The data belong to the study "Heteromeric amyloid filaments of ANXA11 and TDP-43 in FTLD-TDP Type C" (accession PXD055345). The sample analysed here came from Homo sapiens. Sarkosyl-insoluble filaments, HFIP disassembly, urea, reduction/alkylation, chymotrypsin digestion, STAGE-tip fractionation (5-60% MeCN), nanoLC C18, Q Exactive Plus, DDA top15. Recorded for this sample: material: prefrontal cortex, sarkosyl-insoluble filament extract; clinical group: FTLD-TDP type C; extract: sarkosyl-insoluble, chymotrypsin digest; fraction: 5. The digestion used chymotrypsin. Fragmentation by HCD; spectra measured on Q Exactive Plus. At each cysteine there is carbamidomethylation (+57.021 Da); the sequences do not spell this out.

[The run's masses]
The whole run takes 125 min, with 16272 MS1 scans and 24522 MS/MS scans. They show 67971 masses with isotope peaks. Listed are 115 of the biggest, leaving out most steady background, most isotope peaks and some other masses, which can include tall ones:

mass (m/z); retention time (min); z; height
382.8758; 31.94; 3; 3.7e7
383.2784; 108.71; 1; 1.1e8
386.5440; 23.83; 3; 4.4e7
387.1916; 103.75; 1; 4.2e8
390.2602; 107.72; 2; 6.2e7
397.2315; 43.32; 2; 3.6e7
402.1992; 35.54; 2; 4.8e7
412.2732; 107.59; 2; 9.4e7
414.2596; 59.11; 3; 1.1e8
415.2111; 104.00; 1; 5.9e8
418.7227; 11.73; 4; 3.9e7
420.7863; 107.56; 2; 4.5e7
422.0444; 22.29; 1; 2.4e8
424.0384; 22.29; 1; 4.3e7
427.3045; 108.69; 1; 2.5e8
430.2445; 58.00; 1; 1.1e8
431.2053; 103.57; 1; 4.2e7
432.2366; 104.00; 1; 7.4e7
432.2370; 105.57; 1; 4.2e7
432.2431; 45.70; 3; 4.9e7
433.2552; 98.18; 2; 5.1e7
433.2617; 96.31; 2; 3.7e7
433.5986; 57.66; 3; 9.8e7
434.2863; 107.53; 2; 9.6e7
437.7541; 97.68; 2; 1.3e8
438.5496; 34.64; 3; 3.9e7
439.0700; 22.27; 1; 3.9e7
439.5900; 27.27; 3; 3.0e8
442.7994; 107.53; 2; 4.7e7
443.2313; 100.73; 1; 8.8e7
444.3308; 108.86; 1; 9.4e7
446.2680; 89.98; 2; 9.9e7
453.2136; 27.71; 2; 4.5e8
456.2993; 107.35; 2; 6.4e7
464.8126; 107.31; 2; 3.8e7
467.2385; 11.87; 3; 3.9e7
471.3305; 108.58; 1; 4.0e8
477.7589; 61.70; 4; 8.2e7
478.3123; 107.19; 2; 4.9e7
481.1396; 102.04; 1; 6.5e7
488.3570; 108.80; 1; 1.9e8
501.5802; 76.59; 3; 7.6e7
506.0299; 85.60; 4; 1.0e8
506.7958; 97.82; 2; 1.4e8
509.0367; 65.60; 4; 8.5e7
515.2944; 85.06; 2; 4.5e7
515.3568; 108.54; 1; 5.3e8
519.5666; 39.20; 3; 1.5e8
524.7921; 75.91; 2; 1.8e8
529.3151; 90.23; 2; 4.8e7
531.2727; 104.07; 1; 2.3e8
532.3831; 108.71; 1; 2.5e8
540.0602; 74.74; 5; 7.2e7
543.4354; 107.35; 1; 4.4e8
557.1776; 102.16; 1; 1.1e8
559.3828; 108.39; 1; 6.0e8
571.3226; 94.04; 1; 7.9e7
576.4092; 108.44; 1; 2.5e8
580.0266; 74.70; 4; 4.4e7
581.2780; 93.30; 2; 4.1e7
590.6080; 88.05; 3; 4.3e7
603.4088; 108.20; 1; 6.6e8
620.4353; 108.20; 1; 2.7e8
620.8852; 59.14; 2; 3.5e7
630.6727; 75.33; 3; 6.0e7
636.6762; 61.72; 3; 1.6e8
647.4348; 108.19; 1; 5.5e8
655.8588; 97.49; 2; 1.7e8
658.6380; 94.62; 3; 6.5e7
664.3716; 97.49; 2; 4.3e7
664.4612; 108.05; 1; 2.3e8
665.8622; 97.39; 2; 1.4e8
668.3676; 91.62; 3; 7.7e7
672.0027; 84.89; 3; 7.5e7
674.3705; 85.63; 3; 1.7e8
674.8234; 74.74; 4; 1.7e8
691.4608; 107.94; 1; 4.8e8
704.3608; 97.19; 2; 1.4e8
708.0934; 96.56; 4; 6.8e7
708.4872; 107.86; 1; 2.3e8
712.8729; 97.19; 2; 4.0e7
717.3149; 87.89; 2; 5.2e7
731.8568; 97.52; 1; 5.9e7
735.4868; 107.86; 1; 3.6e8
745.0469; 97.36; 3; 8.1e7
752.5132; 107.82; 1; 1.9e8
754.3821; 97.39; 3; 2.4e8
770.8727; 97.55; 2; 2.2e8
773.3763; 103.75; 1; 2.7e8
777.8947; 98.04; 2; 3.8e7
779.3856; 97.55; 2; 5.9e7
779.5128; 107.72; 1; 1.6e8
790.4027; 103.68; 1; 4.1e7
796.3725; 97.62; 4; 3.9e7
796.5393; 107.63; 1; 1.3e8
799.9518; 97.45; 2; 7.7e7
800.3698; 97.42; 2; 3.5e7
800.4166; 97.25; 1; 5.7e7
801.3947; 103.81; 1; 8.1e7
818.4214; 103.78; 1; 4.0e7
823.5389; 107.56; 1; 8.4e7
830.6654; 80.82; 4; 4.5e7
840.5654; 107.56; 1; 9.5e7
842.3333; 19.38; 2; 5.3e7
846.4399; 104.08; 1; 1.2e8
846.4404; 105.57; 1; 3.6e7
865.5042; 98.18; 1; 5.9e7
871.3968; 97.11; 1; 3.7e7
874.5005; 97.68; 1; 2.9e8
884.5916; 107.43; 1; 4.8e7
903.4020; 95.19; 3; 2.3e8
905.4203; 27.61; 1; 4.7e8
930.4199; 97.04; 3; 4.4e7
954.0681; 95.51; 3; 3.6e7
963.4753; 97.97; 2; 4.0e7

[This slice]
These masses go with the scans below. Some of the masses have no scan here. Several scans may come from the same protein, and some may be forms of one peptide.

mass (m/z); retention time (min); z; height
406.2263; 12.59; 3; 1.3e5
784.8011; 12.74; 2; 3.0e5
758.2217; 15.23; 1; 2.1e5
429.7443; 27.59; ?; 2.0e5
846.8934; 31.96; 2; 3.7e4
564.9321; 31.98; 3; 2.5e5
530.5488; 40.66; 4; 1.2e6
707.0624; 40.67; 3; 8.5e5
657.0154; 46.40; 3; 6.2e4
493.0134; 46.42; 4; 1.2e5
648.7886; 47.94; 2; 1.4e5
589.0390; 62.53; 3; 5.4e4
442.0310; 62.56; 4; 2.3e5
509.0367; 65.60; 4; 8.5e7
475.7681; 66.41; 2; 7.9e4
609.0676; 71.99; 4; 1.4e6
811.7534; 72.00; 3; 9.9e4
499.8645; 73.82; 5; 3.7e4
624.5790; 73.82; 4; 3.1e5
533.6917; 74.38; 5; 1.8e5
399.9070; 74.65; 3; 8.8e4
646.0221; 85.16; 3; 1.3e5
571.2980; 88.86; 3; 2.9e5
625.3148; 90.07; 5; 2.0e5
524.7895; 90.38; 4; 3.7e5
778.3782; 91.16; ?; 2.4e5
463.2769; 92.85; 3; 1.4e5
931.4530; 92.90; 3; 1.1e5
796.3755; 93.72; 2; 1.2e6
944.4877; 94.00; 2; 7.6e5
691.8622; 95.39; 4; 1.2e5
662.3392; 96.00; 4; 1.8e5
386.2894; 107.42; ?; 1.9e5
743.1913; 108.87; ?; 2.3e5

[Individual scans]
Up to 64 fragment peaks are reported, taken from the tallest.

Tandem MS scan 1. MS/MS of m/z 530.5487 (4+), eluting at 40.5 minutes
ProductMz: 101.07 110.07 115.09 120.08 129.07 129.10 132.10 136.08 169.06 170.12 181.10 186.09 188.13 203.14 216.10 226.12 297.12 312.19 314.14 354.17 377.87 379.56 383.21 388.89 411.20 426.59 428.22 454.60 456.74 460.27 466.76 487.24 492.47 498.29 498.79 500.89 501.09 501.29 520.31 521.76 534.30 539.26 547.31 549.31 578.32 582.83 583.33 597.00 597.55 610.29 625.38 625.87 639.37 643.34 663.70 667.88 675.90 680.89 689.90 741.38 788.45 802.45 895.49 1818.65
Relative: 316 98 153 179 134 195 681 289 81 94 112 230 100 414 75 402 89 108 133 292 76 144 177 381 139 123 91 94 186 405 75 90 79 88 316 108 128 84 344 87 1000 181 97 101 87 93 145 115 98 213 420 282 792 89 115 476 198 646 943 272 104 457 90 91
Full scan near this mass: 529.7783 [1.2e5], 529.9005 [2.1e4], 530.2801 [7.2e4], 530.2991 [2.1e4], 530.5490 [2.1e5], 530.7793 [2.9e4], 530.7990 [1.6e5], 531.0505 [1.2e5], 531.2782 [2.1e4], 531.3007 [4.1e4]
What each peak is:
mz,ion
101.07,Imm-Q
132.10,y1
186.09,internal QG
203.14,y2
226.12,internal PQ
312.19,internal PIT
314.14,internal QGQ
354.17,internal PQQ
388.89,b10(3+)
411.20,internal PQQG
426.59,b11(3+)
460.27,b12(3+)
498.79,b8(2+)
534.30,b9(2+)
539.26,internal PQQGQ
582.83,b10(2+)
597.00,b16(3+)
639.37,b11(2+)
680.89,b12-H2O(2+)
689.90,b12(2+)
741.38,y7
802.45,b14(2+)
895.49,y17-NH3(2+)
Possible sequences: {"RRLKEQGQAPITPQQGQAL": 0.99}
Source protein: Rho-related GTP-binding protein RhoG (RHOG, P84095)

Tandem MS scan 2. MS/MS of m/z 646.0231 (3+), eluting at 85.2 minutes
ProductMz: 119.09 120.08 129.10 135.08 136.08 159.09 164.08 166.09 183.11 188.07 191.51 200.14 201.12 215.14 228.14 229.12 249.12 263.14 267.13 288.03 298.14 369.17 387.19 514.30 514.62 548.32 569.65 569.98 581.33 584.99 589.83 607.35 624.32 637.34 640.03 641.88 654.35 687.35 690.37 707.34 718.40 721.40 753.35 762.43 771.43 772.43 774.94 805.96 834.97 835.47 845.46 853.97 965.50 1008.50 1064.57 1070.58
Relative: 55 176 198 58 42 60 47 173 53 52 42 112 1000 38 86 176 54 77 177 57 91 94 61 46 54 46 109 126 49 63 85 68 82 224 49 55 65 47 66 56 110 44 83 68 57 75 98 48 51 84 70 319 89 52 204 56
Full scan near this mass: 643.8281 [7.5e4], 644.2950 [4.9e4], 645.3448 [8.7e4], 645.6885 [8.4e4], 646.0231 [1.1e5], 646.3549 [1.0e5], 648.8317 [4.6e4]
What each peak is:
mz,ion
120.08,Imm-F
166.09,y1
201.12,a2
229.12,b2
249.12,y2-H2O
267.13,y2
298.14,b3-H2O
369.17,b4-H2O
387.19,b4
569.65,y15(3+)
569.98,y15(3+)+i
589.83,y10(2+)
607.35,y16(3+)
654.35,y11(2+)
718.40,y12(2+)
774.94,y13(2+)
834.97,b15(2+)
835.47,b15(2+)+i
845.46,y15-NH3(2+)
853.97,y15(2+)
Possible sequences: {"DISAIKEIRLGKNTETF picked at isotope +1": 0.90}
Source protein: Inactive phospholipase C-like protein 1 (PLCL1, Q15111)

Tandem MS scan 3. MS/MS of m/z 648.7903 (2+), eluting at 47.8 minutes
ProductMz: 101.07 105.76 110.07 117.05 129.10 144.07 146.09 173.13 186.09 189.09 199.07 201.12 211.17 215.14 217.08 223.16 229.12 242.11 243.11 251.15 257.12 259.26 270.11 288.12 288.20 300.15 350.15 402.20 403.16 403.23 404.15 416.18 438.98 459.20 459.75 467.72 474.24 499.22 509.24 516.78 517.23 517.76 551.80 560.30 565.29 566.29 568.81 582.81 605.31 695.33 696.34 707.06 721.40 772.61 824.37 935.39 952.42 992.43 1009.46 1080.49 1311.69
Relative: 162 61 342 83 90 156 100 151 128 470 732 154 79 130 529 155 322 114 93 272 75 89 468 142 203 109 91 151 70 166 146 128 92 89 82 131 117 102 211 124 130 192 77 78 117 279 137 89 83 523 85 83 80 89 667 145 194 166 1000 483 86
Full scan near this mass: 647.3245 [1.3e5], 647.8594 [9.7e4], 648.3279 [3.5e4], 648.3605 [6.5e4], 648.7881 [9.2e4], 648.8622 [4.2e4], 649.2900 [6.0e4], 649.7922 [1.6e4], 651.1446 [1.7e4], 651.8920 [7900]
What each peak is:
mz,ion
101.07,Imm-Q
186.09,internal GQ
189.09,a2
199.07,b2-H2O
217.08,b2
257.12,internal AGQ
270.11,b3-H2O
288.12,b3
288.20,y2
403.23,y3
467.72,y7-H2O(2+)
566.29,y4
695.33,y5
824.37,y6
935.39,y7-NH3
952.42,y7
992.43,y8-NH3
1009.46,y8
1080.49,y9
Possible sequences: {"DTAGQEEYDRL": 0.99}
Source protein: Rho-related GTP-binding protein RhoG (RHOG, P84095)

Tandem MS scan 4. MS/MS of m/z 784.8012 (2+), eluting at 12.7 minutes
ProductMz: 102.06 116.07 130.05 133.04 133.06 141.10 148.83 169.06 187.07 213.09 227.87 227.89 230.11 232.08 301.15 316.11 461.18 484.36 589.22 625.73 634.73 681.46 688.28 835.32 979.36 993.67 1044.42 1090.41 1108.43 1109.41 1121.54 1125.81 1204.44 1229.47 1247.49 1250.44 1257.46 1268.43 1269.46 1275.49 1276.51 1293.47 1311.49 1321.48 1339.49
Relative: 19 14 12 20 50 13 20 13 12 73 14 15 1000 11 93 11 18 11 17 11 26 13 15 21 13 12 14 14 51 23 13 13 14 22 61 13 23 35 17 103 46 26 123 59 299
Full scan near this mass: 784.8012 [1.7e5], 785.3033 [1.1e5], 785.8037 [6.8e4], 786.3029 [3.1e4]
What each peak is:
mz,ion
102.06,a1
133.04,Imm-C(cam)
133.06,y1
169.06,b2-H2O
187.07,b2
213.09,y2-NH3
230.11,y2
232.08,internal CA
301.15,y3
316.11,b3
461.18,y4
625.73,b11-H2O(2+)
634.73,b11(2+)
688.28,b6
835.32,b7
979.36,b9
1044.42,b10-CH4SO
1090.41,b10-H2O
1108.43,b10
1250.44,b11-H2O
1268.43,b11
1275.49,b12-CH4SO
1311.49,a12
1321.48,b12-H2O
1339.49,b12
Possible sequences: {"EGEESRM(ox)SGECAPN": 0.99}
Source protein: Keratin, type II cytoskeletal 1 (KRT1, P04264) (or a close relative), a common contaminant

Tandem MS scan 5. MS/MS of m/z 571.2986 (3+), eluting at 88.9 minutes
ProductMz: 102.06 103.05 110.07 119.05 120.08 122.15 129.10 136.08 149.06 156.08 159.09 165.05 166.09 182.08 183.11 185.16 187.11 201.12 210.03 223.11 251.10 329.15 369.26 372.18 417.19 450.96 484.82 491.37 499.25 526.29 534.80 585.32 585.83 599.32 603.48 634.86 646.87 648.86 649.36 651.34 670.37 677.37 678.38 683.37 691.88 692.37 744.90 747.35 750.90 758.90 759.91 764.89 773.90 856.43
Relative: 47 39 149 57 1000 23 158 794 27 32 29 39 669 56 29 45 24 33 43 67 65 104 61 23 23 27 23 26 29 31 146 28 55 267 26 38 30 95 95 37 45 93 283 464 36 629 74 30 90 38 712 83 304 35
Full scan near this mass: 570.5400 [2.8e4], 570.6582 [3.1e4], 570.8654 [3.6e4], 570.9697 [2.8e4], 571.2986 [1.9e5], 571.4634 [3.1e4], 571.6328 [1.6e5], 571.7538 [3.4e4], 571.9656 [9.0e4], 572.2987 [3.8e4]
What each peak is:
mz,ion
102.06,Imm-E
120.08,Imm-F
136.08,Imm-Y
166.09,y1
183.11,internal SI-H2O
185.16,a2
187.11,internal VS
201.12,internal SI
223.11,internal SY-CO
251.10,internal SY
329.15,y2
369.26,b3
526.29,b9-NH3(2+)
534.80,b9(2+)
599.32,b10(2+)
648.86,b11(2+)
649.36,b11(2+)+i
683.37,b12-H2O(2+)
692.37,b12(2+)
764.89,b13-H2O(2+)
773.90,b13(2+)
Possible sequences: {"VLRPSIMRDEVSYF": 0.90}
Source protein: Inactive phospholipase C-like protein 1 (PLCL1, Q15111)

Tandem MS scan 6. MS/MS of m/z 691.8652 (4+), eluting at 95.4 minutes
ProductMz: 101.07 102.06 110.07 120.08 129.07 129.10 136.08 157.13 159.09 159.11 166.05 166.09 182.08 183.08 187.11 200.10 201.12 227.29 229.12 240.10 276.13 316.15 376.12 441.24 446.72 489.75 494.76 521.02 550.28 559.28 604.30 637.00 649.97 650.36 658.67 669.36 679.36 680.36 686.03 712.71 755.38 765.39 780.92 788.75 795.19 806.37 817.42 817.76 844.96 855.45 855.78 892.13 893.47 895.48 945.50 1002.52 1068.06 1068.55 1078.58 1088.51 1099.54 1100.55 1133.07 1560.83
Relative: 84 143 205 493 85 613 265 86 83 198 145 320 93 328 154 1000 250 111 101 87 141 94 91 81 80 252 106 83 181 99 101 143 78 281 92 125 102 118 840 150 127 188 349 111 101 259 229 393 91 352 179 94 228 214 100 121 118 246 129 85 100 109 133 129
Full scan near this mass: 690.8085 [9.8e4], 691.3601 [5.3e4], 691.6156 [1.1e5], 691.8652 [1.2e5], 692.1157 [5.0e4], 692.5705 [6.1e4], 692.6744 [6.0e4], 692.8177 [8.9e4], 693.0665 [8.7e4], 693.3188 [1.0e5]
What each peak is:
mz,ion
101.07,Imm-Q
102.06,Imm-E
136.08,Imm-Y
182.08,y1
183.08,b2-NH3
200.10,b2
316.15,internal SVE
650.36,y5
755.38,y20(3+)
765.39,y6
780.92,y14(2+)
817.42,y22(3+)
817.76,y22(3+)+i
844.96,y15(2+)
893.47,y7
895.48,y16(2+)
1002.52,y18(2+)
1068.06,y19(2+)
1560.83,y14
Possible sequences: {"AQISVEMDVTKPDLSAALKDIRAQY picked at isotope +2": 0.99}
Source protein: Neurofilament light polypeptide (NEFL, P07196)

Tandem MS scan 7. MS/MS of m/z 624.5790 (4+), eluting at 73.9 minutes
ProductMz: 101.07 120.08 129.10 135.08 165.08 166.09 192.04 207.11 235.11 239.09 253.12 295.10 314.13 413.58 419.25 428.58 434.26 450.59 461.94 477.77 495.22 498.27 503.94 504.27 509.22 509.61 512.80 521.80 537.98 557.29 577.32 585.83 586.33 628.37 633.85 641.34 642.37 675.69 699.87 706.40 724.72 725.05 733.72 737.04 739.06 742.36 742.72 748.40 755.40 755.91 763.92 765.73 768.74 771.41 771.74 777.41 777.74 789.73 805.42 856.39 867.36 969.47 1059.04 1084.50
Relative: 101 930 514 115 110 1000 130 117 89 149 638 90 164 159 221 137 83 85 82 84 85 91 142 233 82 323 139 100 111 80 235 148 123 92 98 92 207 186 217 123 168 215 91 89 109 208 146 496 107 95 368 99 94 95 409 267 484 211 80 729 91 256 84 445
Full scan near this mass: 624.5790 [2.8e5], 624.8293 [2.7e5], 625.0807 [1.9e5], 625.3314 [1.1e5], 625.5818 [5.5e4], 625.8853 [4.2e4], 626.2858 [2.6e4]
What each peak is:
mz,ion
101.07,Imm-Q
120.08,Imm-F
166.09,y1
235.11,y2-H2O
253.12,y2
428.58,b11(3+)
477.77,b8-NH3(2+)
509.61,b13(3+)
512.80,b9-H2O(2+)
521.80,b9(2+)
577.32,b10-NH3(2+)
585.83,b10(2+)
633.85,b11-NH3(2+)
642.37,b11(2+)
675.69,b17(3+)
706.40,b12(2+)
724.72,b18(3+)
742.36,y6
748.40,b19(3+)
755.40,b13-NH3(2+)
763.92,b13(2+)
777.41,b20(3+)
777.74,b20(3+)+i
789.73,y20(3+)
856.39,y7
969.47,y8
1084.50,y9
Possible sequences: {"KSIRTQEKAQLQDLNDRFASF": 0.99}
Source protein: Neurofilament light polypeptide (NEFL, P07196)

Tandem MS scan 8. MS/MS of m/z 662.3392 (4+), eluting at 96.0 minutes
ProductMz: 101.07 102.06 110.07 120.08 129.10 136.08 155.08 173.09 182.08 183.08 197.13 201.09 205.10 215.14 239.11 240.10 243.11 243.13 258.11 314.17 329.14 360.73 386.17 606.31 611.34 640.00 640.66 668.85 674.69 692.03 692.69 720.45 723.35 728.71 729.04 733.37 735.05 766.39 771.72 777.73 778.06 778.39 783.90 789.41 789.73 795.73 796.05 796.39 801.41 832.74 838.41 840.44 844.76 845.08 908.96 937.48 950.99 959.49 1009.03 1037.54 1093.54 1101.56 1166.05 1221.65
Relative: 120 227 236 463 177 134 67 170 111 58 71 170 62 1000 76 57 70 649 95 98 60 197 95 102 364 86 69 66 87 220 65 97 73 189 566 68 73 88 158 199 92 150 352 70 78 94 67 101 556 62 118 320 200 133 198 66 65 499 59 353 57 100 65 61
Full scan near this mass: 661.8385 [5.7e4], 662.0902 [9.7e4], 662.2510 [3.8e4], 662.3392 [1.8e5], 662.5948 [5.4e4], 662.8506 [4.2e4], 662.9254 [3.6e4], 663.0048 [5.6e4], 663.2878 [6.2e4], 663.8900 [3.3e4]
What each peak is:
mz,ion
101.07,Imm-Q
102.06,Imm-E
110.07,Imm-H
136.08,Imm-Y
173.09,internal EA-CO
182.08,y1
183.08,internal EA-H2O
201.09,internal EA
215.14,a2
239.11,internal TH
240.10,internal EQ-H2O
243.13,b2
258.11,internal EQ
314.17,b3
329.14,internal AEQ
360.73,y5(2+)
386.17,internal AEQG
606.31,y14(3+)
611.34,y9(2+)
640.00,y15(3+)
668.85,y10(2+)
692.03,y17(3+)
720.45,y5
733.37,y11(2+)
777.73,y19(3+)
783.90,y12(2+)
801.41,y20(3+)
840.44,y13(2+)
959.49,y15(2+)
1009.03,y16(2+)
1037.54,y17(2+)
1101.56,y18(2+)
Possible sequences: {"LEAEQGVTHITEDICLDIIRRY picked at isotope +2": 0.98}
Source protein: Inactive phospholipase C-like protein 1 (PLCL1, Q15111)

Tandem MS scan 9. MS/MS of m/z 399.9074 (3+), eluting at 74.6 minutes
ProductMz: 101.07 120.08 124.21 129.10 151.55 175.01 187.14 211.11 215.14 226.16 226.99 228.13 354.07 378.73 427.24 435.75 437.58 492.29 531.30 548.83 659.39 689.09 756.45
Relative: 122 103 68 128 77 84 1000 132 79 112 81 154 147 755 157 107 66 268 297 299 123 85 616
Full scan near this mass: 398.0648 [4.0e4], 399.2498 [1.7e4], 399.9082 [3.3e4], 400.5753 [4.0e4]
What each peak is:
mz,ion
187.14,a2
215.14,b2
226.16,internal PK
228.13,internal LN
378.73,y6(2+)
427.24,y7-NH3(2+)
435.75,y7(2+)
492.29,y8(2+)
531.30,y4
548.83,y9(2+)
659.39,y5
756.45,y6
Possible sequences: {"TLLNPKGRIW": 0.99}
Source protein: ATP-citrate synthase (ACLY, P53396)

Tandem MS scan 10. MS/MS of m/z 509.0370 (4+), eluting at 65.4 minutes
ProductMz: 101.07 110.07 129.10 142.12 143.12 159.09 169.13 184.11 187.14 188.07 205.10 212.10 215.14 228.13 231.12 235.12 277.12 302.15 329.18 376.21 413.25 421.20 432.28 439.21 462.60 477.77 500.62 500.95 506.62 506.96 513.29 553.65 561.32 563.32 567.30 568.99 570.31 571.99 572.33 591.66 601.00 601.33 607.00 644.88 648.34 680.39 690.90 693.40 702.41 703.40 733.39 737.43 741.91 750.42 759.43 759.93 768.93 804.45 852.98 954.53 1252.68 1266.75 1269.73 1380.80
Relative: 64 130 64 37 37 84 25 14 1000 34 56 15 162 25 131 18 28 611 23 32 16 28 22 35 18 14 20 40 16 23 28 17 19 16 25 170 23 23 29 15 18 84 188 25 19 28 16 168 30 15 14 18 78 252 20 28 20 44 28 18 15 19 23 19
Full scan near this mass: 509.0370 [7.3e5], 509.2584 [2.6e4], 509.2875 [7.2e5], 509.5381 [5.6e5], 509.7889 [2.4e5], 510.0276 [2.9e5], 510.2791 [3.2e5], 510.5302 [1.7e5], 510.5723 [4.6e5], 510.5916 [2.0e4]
What each peak is:
mz,ion
110.07,Imm-H
159.09,Imm-W
184.11,internal NP-CO
187.14,a2
205.10,y1
212.10,internal NP
215.14,b2
228.13,internal IN
235.12,internal HP
302.15,y2
329.18,b3
376.21,y6(2+)
421.20,y3-H2O
439.21,y3
567.30,y4
568.99,y15(3+)
607.00,y16(3+)
680.39,y5
759.93,y13-H2O(2+)
768.93,y13(2+)
804.45,y14(2+)
852.98,y15(2+)
Possible sequences: {"TINPAKRITASEALKHPW": 0.90, "TINPSKRITAAEALKHPW": 0.05}
Source protein: Calcium/calmodulin-dependent protein kinase type II subunit delta (CAMK2D, Q13557)

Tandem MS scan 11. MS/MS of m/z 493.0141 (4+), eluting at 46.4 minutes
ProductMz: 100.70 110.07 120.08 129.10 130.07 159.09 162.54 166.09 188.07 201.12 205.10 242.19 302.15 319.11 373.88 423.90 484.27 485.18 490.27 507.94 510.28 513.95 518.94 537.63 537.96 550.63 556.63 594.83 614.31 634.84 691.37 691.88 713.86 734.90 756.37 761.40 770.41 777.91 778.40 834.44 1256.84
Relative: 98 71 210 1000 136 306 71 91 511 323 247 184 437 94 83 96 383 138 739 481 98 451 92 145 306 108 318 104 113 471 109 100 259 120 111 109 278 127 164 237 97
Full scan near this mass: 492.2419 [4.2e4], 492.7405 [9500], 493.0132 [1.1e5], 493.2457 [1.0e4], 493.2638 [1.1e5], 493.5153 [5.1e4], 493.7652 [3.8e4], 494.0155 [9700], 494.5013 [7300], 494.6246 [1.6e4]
What each peak is:
mz,ion
110.07,Imm-H
159.09,Imm-W
201.12,internal IS
205.10,y1
242.19,b2
302.15,y2
490.27,b13(3+)
513.95,b14(3+)
537.63,b15(3+)
556.63,b16(3+)
634.84,b11(2+)
691.37,b12(2+)
734.90,b13(2+)
761.40,b14-H2O(2+)
770.41,b14(2+)
834.44,b16(2+)
Possible sequences: {"IKVKGKCTTDHISAAGPW": 0.90}
Source protein: Aconitate hydratase, mitochondrial (ACO2, Q99798)

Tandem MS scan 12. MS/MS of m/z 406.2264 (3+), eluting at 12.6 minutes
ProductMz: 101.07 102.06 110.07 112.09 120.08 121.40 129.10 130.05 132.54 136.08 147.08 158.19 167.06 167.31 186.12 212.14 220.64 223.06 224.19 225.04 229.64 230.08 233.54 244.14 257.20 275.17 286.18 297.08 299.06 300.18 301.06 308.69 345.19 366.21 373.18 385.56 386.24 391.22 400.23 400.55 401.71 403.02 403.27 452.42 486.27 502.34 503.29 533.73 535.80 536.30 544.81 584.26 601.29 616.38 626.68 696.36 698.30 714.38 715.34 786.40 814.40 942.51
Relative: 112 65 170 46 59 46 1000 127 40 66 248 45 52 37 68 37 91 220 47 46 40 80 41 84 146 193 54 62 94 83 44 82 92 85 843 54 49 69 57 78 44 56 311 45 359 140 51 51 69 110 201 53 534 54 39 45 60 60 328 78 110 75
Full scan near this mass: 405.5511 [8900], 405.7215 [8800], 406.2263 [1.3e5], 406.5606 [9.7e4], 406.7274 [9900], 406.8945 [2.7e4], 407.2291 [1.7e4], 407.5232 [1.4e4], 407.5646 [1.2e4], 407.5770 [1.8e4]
What each peak is:
mz,ion
101.07,Imm-Q
102.06,Imm-E
112.09,Imm-R-NH3
130.05,y1-NH3
147.08,y1
230.08,internal DN
244.14,b2
257.20,internal KK
275.17,y2
300.18,y5-NH3(2+)
308.69,y5(2+)
345.19,a3
366.21,y6(2+)
373.18,b3
386.24,y3-NH3
400.55,prec-NH3(3+)
403.27,y3
486.27,b4
502.34,y4
535.80,b9(2+)
584.26,b5-NH3
601.29,b5
616.38,y5
714.38,y6-NH3
715.34,b6
814.40,b7
Possible sequences: {"RSEIDNVKKQ": 0.99}
Source protein: Keratin, type II cytoskeletal 1 (KRT1, P04264) (or a close relative), a common contaminant

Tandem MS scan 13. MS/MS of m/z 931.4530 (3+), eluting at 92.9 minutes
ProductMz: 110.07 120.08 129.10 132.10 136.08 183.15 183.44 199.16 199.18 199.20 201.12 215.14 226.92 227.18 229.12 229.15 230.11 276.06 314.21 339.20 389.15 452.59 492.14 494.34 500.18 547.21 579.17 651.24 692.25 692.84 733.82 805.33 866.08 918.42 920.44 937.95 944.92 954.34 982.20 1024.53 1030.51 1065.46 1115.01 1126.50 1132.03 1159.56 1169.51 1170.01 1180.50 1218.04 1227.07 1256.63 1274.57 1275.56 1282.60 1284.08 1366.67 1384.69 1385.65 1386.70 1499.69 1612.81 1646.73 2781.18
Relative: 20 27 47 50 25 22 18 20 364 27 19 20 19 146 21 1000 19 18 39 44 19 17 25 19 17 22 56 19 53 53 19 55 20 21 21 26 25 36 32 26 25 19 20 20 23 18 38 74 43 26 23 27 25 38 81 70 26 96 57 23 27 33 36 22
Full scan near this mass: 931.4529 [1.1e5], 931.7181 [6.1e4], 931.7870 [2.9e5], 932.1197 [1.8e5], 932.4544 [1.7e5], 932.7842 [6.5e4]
What each peak is:
mz,ion
120.08,Imm-F
132.10,y1
199.18,a2
201.12,internal LS
227.18,b2
229.15,y2
230.11,internal TQ
276.06,internal CD
314.21,b3
339.20,y3-H2O
492.14,internal SECD
805.33,b7
918.42,b8
937.95,y16(2+)
1132.03,y19(2+)
1159.56,b20-NH3(2+)
1180.50,b10
1274.57,y22-H2O(2+)
1282.60,b22(2+)
1386.70,y12
1612.81,y14
Possible sequences: {"LLSSECDIFDPEQKKVAQDMTQPL": 0.90}
Source protein: Inactive phospholipase C-like protein 1 (PLCL1, Q15111)

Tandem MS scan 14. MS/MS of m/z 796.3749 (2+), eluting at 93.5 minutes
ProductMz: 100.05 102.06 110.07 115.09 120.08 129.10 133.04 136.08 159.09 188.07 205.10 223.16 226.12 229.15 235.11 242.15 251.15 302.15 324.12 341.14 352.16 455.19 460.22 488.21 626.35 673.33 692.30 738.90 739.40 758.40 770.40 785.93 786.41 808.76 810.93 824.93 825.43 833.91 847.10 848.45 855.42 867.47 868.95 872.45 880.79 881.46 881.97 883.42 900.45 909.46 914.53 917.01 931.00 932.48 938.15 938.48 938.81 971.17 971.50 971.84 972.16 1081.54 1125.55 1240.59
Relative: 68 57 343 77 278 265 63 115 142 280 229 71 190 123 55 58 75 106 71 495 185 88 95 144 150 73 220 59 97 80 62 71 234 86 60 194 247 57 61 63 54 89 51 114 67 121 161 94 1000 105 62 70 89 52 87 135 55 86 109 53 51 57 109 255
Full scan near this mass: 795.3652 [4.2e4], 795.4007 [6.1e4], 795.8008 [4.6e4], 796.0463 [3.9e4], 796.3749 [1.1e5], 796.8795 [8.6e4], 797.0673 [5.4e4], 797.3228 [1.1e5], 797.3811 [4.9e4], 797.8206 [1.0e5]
What each peak is:
mz,ion
120.08,Imm-F
159.09,Imm-W
205.10,y1
341.14,internal PQD
352.16,y2
455.19,internal NPQD
488.21,internal PQDF
673.33,b6
692.30,y5
786.41,b7
872.45,a8
883.42,b8-NH3
900.45,b8
1125.55,b10
1240.59,b11
Possible sequences: {"RIDSSNLNPQDFW": 0.99}
Source protein: Inactive phospholipase C-like protein 1 (PLCL1, Q15111)

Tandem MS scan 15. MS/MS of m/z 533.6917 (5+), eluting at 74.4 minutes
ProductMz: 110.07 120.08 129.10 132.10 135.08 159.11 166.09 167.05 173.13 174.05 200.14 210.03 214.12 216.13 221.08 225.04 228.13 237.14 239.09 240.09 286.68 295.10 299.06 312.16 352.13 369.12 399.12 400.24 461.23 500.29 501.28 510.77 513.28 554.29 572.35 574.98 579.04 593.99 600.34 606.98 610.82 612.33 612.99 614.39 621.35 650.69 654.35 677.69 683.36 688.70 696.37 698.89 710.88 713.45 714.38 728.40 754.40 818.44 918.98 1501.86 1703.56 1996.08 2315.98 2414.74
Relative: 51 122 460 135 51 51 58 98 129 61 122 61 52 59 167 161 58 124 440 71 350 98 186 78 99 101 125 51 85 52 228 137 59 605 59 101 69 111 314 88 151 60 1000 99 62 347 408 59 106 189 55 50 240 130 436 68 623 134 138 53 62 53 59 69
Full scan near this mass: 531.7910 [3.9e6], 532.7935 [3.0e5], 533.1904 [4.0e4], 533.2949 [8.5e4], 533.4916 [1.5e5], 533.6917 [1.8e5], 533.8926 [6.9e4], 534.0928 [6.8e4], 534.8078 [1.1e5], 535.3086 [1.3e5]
What each peak is:
mz,ion
120.08,Imm-F
166.09,y1
200.14,internal NL-CO
214.12,internal VN
216.13,internal SK
228.13,internal NL
461.23,y10(2+)
501.28,b5
510.77,y11(2+)
554.29,y12(2+)
572.35,a6
574.98,y18(3+)
593.99,y19(3+)
600.34,b6
610.82,y13(2+)
612.99,y20(3+)
650.69,y21(3+)
654.35,y14(2+)
688.70,y22(3+)
710.88,y15(2+)
714.38,b7
754.40,y16(2+)
818.44,y17(2+)
918.98,y20(2+)
Possible sequences: {"GSRSLVNLGGSKSISISVARGGGRGSGF picked at isotope +1": 0.99}
Source protein: Keratin, type II cytoskeletal 1 (KRT1, P04264) (or a close relative), a common contaminant

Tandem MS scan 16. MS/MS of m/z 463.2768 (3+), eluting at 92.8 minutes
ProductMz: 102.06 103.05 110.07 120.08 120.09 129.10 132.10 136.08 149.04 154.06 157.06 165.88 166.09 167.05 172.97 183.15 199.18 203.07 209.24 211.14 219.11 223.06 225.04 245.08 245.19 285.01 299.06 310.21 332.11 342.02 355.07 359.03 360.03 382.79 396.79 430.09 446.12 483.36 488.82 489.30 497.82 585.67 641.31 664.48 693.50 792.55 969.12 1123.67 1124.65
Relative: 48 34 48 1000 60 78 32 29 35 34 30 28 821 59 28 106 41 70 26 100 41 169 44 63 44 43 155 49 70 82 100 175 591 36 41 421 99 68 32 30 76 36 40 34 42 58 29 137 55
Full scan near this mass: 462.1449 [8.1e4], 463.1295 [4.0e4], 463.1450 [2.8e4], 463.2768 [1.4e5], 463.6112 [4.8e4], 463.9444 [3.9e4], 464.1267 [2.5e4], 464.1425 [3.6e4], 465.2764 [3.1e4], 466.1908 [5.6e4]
What each peak is:
mz,ion
102.06,Imm-E
120.08,Imm-F
129.10,b2(2+)
166.09,y1
183.15,internal LP-CO
203.07,internal SD
211.14,internal LP
245.08,internal DE
310.21,internal PLV
332.11,internal SDE
396.79,b7(2+)
483.36,b4
488.82,b9-H2O(2+)
489.30,b9-NH3(2+)
497.82,b9(2+)
641.31,internal PLVSDE
693.50,b6
792.55,b7
1123.67,b10
Possible sequences: {"KKLLPLVSDEVF": 0.99}
Source protein: Glycogen phosphorylase, brain form (PYGB, P11216)

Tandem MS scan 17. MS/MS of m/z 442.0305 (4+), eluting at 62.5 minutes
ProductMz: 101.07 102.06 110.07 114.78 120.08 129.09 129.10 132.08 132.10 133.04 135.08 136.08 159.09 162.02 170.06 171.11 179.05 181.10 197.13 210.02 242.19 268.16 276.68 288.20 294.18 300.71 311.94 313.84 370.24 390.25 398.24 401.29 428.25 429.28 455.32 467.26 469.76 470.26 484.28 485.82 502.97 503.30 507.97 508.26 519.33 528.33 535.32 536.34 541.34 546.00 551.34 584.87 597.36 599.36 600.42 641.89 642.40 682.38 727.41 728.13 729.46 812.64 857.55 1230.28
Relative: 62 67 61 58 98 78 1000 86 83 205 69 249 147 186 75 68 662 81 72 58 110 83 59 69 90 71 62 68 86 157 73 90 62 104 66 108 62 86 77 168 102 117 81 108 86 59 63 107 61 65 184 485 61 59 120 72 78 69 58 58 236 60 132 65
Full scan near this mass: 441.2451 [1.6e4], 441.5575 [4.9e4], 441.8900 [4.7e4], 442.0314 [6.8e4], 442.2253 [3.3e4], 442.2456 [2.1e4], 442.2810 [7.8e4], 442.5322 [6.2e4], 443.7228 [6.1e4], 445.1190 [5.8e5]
What each peak is:
mz,ion
101.07,Imm-Q
102.06,Imm-E
132.10,y1
242.19,b2
288.20,y2
300.71,y5(2+)
370.24,b3
390.25,y10(3+)
398.24,b7(2+)
401.29,y3
429.28,y7(2+)
484.28,internal KQLN
485.82,y8(2+)
536.34,y9(2+)
551.34,y14(3+)
584.87,y10(2+)
597.36,b5
600.42,y5
641.89,y11(2+)
729.46,y6
857.55,y7
Possible sequences: {"IKQLNPTLKEAKIRL": 0.99}
Source protein: Inactive phospholipase C-like protein 1 (PLCL1, Q15111)

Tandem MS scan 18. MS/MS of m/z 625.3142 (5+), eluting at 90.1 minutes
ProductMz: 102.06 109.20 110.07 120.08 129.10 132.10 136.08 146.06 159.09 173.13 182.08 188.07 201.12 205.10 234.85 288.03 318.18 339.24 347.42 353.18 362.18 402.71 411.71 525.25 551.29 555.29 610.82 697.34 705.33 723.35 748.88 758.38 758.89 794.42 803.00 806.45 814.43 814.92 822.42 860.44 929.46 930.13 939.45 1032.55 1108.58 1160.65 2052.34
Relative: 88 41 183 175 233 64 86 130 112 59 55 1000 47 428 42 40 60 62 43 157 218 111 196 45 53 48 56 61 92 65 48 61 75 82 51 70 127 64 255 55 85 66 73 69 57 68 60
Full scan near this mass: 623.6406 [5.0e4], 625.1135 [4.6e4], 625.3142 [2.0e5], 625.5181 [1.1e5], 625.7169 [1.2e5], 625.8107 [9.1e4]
What each peak is:
mz,ion
102.06,Imm-E
110.07,Imm-H
120.08,Imm-F
159.09,Imm-W
173.13,internal TV-CO
201.12,internal TV
205.10,y1
318.18,y2
339.24,internal PIK
353.18,b7-H2O(2+)
362.18,b7(2+)
402.71,b8-H2O(2+)
411.71,b8(2+)
525.25,b5
697.34,y19(3+)
705.33,b7-H2O
723.35,b7
748.88,b14-H2O(2+)
794.42,a8
814.43,b15(2+)
822.42,b8
1032.55,b10
1160.65,b11
Possible sequences: {"HRSGSPTVPIKPPCIPN(deam)GKENFSGGTSLW picked at isotope +1": 0.70, "HRSGSPTVPIKPPCIPNGKEN(deam)FSGGTSLW picked at isotope +1": 0.15}
Source protein: Calcium/calmodulin-dependent protein kinase type II subunit delta (CAMK2D, Q13557)

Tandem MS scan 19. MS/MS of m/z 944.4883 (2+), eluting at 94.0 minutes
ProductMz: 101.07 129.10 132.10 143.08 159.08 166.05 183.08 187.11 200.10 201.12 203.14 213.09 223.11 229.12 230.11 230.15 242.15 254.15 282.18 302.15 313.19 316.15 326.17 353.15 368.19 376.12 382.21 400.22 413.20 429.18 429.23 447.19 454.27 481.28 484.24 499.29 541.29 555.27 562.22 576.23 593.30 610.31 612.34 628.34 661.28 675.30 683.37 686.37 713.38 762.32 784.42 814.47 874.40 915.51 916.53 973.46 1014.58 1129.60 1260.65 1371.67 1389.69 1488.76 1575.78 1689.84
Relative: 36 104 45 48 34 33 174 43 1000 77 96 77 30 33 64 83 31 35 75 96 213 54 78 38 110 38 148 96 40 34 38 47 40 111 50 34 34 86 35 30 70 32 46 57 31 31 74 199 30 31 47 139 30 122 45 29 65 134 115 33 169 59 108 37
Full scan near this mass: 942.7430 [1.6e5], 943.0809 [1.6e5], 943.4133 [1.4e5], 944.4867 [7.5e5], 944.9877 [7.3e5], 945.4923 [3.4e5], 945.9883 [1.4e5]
What each peak is:
mz,ion
101.07,Imm-Q
132.10,y1
143.08,internal AA
159.08,internal SA
183.08,b2-NH3
187.11,internal SV
200.10,b2
201.12,internal IS
203.14,y2
213.09,internal PD
229.12,internal VE
230.11,internal SAA
230.15,internal TK
242.15,internal QI
313.19,b3
316.15,internal SVE
326.17,internal PDL
376.12,internal EMD
382.21,b4-H2O
400.22,b4
413.20,internal PDLS
429.23,internal ISVE
447.19,internal SVEM
454.27,internal KPDL
481.28,b5-H2O
484.24,internal PDLSA
499.29,b5
555.27,internal PDLSAA
610.31,b6-H2O
686.37,y7
814.47,y8
874.40,b8
915.51,y9
973.46,b9
1014.58,y10
1129.60,y11
1260.65,y12
1371.67,y13-H2O
1389.69,y13
1488.76,y14
1575.78,y15
Possible sequences: {"AQISVEMDVTKPDLSAAL": 0.99}
Source protein: Neurofilament light polypeptide (NEFL, P07196)

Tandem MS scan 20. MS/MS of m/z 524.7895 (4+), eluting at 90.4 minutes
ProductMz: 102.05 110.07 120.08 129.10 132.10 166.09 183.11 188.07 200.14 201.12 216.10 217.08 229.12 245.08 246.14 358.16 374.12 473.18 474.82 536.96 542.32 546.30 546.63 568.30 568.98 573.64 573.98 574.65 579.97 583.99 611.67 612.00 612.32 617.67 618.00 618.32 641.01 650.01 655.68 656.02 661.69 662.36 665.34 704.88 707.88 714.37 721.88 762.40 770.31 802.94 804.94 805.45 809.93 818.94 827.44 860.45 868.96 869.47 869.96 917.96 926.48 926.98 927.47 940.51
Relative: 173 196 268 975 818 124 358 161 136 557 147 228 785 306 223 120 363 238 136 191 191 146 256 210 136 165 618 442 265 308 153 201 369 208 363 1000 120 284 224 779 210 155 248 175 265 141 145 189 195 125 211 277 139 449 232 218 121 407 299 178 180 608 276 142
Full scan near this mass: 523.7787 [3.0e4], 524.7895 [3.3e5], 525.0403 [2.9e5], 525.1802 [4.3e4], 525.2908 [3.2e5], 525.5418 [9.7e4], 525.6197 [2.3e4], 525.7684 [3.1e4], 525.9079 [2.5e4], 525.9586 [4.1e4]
What each peak is: none made
Possible sequences: unknown

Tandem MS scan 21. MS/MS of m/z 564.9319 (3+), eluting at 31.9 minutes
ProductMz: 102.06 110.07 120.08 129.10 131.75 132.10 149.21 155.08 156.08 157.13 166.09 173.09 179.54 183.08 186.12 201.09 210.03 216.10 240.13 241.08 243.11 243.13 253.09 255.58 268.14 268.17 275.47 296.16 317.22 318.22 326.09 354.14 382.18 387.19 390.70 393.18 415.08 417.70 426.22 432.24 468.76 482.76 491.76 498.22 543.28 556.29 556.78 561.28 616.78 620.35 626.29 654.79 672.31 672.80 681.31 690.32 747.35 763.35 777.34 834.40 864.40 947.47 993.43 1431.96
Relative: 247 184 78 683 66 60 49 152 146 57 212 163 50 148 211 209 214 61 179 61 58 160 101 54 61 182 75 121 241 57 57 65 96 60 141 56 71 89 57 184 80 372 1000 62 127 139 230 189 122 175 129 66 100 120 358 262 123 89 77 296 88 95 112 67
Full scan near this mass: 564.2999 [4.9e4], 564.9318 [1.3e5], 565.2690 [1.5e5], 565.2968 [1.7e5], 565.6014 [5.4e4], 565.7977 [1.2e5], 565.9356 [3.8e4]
What each peak is:
mz,ion
102.06,a1
132.10,y1
173.09,a2
183.08,b2-H2O
201.09,b2
296.16,b3-H2O
317.22,y3
387.19,internal EEK
432.24,y4
543.28,y5-H2O
561.28,y5
616.78,y11-H2O(2+)
681.31,y12-H2O(2+)
690.32,y12(2+)
864.40,y8
993.43,y9
Possible sequences: {"EAIEEKESSEEN(deam)GKL": 0.99}
Source protein: Inactive phospholipase C-like protein 1 (PLCL1, Q15111)

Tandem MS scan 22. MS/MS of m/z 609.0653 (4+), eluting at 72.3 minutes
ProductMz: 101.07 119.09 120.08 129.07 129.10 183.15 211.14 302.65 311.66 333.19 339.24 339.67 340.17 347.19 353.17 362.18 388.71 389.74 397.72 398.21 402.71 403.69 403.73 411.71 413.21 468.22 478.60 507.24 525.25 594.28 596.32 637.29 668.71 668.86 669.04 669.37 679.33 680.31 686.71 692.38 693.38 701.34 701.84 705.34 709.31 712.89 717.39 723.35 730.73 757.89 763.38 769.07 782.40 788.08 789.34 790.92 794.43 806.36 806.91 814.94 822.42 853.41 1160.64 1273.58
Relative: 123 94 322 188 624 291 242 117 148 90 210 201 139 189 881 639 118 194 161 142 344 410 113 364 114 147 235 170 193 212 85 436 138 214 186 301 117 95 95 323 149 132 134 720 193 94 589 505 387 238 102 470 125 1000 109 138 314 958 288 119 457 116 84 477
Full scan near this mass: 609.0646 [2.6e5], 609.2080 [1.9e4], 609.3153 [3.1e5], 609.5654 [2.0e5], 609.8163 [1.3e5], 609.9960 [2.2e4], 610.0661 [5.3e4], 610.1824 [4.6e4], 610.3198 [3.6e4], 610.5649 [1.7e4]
What each peak is:
mz,ion
120.08,Imm-F
183.15,internal PI-CO
211.14,internal PI
302.65,b6-H2O(2+)
311.66,b6(2+)
339.24,internal PIK
353.17,b7-H2O(2+)
362.18,b7(2+)
402.71,b8-H2O(2+)
403.69,y7(2+)
411.71,b8(2+)
468.22,internal PPCI
507.24,b5-H2O
525.25,b5
594.28,y5
637.29,y11(2+)
669.37,b13-NH3(2+)
693.38,internal PIKPPC
701.34,y12(2+)
701.84,y12(2+)+i
705.34,b7-H2O
709.31,y6
723.35,b7
757.89,b14(2+)
789.34,y7-NH3
794.43,a8
806.36,y7
822.42,b8
1160.64,b11
1273.58,y11
Possible sequences: {"HRSGSPTVPIKPPCIPN(deam)GKENF": 0.85, "none of these": 0.15}
Source protein: Calcium/calmodulin-dependent protein kinase type II subunit delta (CAMK2D, Q13557)

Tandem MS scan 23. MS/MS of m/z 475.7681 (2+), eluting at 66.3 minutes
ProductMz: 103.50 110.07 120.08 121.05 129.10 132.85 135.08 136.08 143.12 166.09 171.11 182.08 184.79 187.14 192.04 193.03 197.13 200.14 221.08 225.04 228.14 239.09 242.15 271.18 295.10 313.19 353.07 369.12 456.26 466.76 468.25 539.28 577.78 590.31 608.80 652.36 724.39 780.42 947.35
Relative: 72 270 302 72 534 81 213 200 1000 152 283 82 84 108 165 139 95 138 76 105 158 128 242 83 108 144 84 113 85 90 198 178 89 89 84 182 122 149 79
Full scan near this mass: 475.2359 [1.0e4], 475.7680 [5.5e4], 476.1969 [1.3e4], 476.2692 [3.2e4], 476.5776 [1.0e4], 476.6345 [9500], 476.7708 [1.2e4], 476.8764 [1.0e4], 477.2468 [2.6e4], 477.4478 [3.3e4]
What each peak is:
mz,ion
120.08,Imm-F
143.12,a2
166.09,y1
171.11,b2
200.14,a3
228.14,b3
242.15,internal IGA
313.19,internal GALA
466.76,prec-H2O(2+)
468.25,y4
539.28,y5
652.36,y6
780.42,y8
Possible sequences: {"GIGALAKSSF": 0.99}
Source protein: Protein FAM131B (FAM131B, Q86XD5)

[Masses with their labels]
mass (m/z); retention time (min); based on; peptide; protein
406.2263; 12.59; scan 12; RSEIDNVKKQ; KRT1 (or a close relative), a contaminant
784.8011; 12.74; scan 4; EGEESRM(ox)SGECAPN; KRT1 (or a close relative), a contaminant
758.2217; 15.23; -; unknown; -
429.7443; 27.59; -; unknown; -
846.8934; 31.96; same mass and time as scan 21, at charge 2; EAIEEKESSEEN(deam)GKL; PLCL1
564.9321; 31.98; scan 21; EAIEEKESSEEN(deam)GKL; PLCL1
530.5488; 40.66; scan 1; RRLKEQGQAPITPQQGQAL; RHOG
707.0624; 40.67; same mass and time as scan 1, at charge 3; RRLKEQGQAPITPQQGQAL; RHOG
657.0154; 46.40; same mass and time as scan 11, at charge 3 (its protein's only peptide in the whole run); IKVKGKCTTDHISAAGPW; ACO2 (rests on one peptide)
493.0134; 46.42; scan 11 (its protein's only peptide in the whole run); IKVKGKCTTDHISAAGPW; ACO2 (rests on one peptide)
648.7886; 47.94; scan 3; DTAGQEEYDRL; RHOG
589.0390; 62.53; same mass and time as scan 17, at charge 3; IKQLNPTLKEAKIRL; PLCL1
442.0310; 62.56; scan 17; IKQLNPTLKEAKIRL; PLCL1
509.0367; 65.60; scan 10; TINPAKRITASEALKHPW; CAMK2D
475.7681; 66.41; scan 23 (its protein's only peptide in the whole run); GIGALAKSSF; FAM131B (rests on one peptide)
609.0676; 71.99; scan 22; HRSGSPTVPIKPPCIPN(deam)GKENF; CAMK2D
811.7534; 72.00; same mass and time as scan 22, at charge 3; HRSGSPTVPIKPPCIPN(deam)GKENF; CAMK2D
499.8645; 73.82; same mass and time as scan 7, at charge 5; KSIRTQEKAQLQDLNDRFASF; NEFL
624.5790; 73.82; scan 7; KSIRTQEKAQLQDLNDRFASF; NEFL
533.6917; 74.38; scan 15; GSRSLVNLGGSKSISISVARGGGRGSGF picked at isotope +1; KRT1 (or a close relative), a contaminant
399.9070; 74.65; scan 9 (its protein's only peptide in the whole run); TLLNPKGRIW; ACLY (rests on one peptide)
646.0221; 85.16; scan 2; DISAIKEIRLGKNTETF picked at isotope +1; PLCL1
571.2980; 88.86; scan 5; VLRPSIMRDEVSYF; PLCL1
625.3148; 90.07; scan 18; HRSGSPTVPIKPPCIPN(deam)GKENFSGGTSLW picked at isotope +1 (uncertain); CAMK2D
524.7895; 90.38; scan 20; unknown; -
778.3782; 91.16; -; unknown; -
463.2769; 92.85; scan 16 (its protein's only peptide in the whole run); KKLLPLVSDEVF; PYGB (rests on one peptide)
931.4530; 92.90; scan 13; LLSSECDIFDPEQKKVAQDMTQPL; PLCL1
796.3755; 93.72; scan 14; RIDSSNLNPQDFW; PLCL1
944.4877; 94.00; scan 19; AQISVEMDVTKPDLSAAL; NEFL
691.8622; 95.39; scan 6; AQISVEMDVTKPDLSAALKDIRAQY picked at isotope +2; NEFL
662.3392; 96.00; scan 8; LEAEQGVTHITEDICLDIIRRY picked at isotope +2; PLCL1
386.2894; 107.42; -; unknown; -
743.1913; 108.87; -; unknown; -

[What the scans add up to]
- Scans 1 and 3: 2 peptides of Rho-related GTP-binding protein RhoG (RHOG, P84095). These scans cover residues 57-67 and 127-145 of its 191 residues.
- Scans 2, 5, 8, 13, 14, 17 and 21: 7 peptides of Inactive phospholipase C-like protein 1 (PLCL1, Q15111). These scans cover residues 159-175, 268-282, 339-360, 381-404, 648-660, 694-707 and 1081-1095 of its 1095 residues.
- Scans 4, 12 and 15: 3 peptides of Keratin, type II cytoskeletal 1 (KRT1, P04264), a common contaminant. These scans cover residues 63-90, 409-418 and 487-500 of its 644 residues.
- Scans 6, 7 and 19: 3 peptides of Neurofilament light polypeptide (NEFL, P07196). These scans cover residues 84-104 and 241-265 of its 543 residues.
- Scans 10, 18 and 22: 3 peptides of Calcium/calmodulin-dependent protein kinase type II subunit delta (CAMK2D, Q13557). These scans cover residues 254-271 and 468-496 of its 499 residues.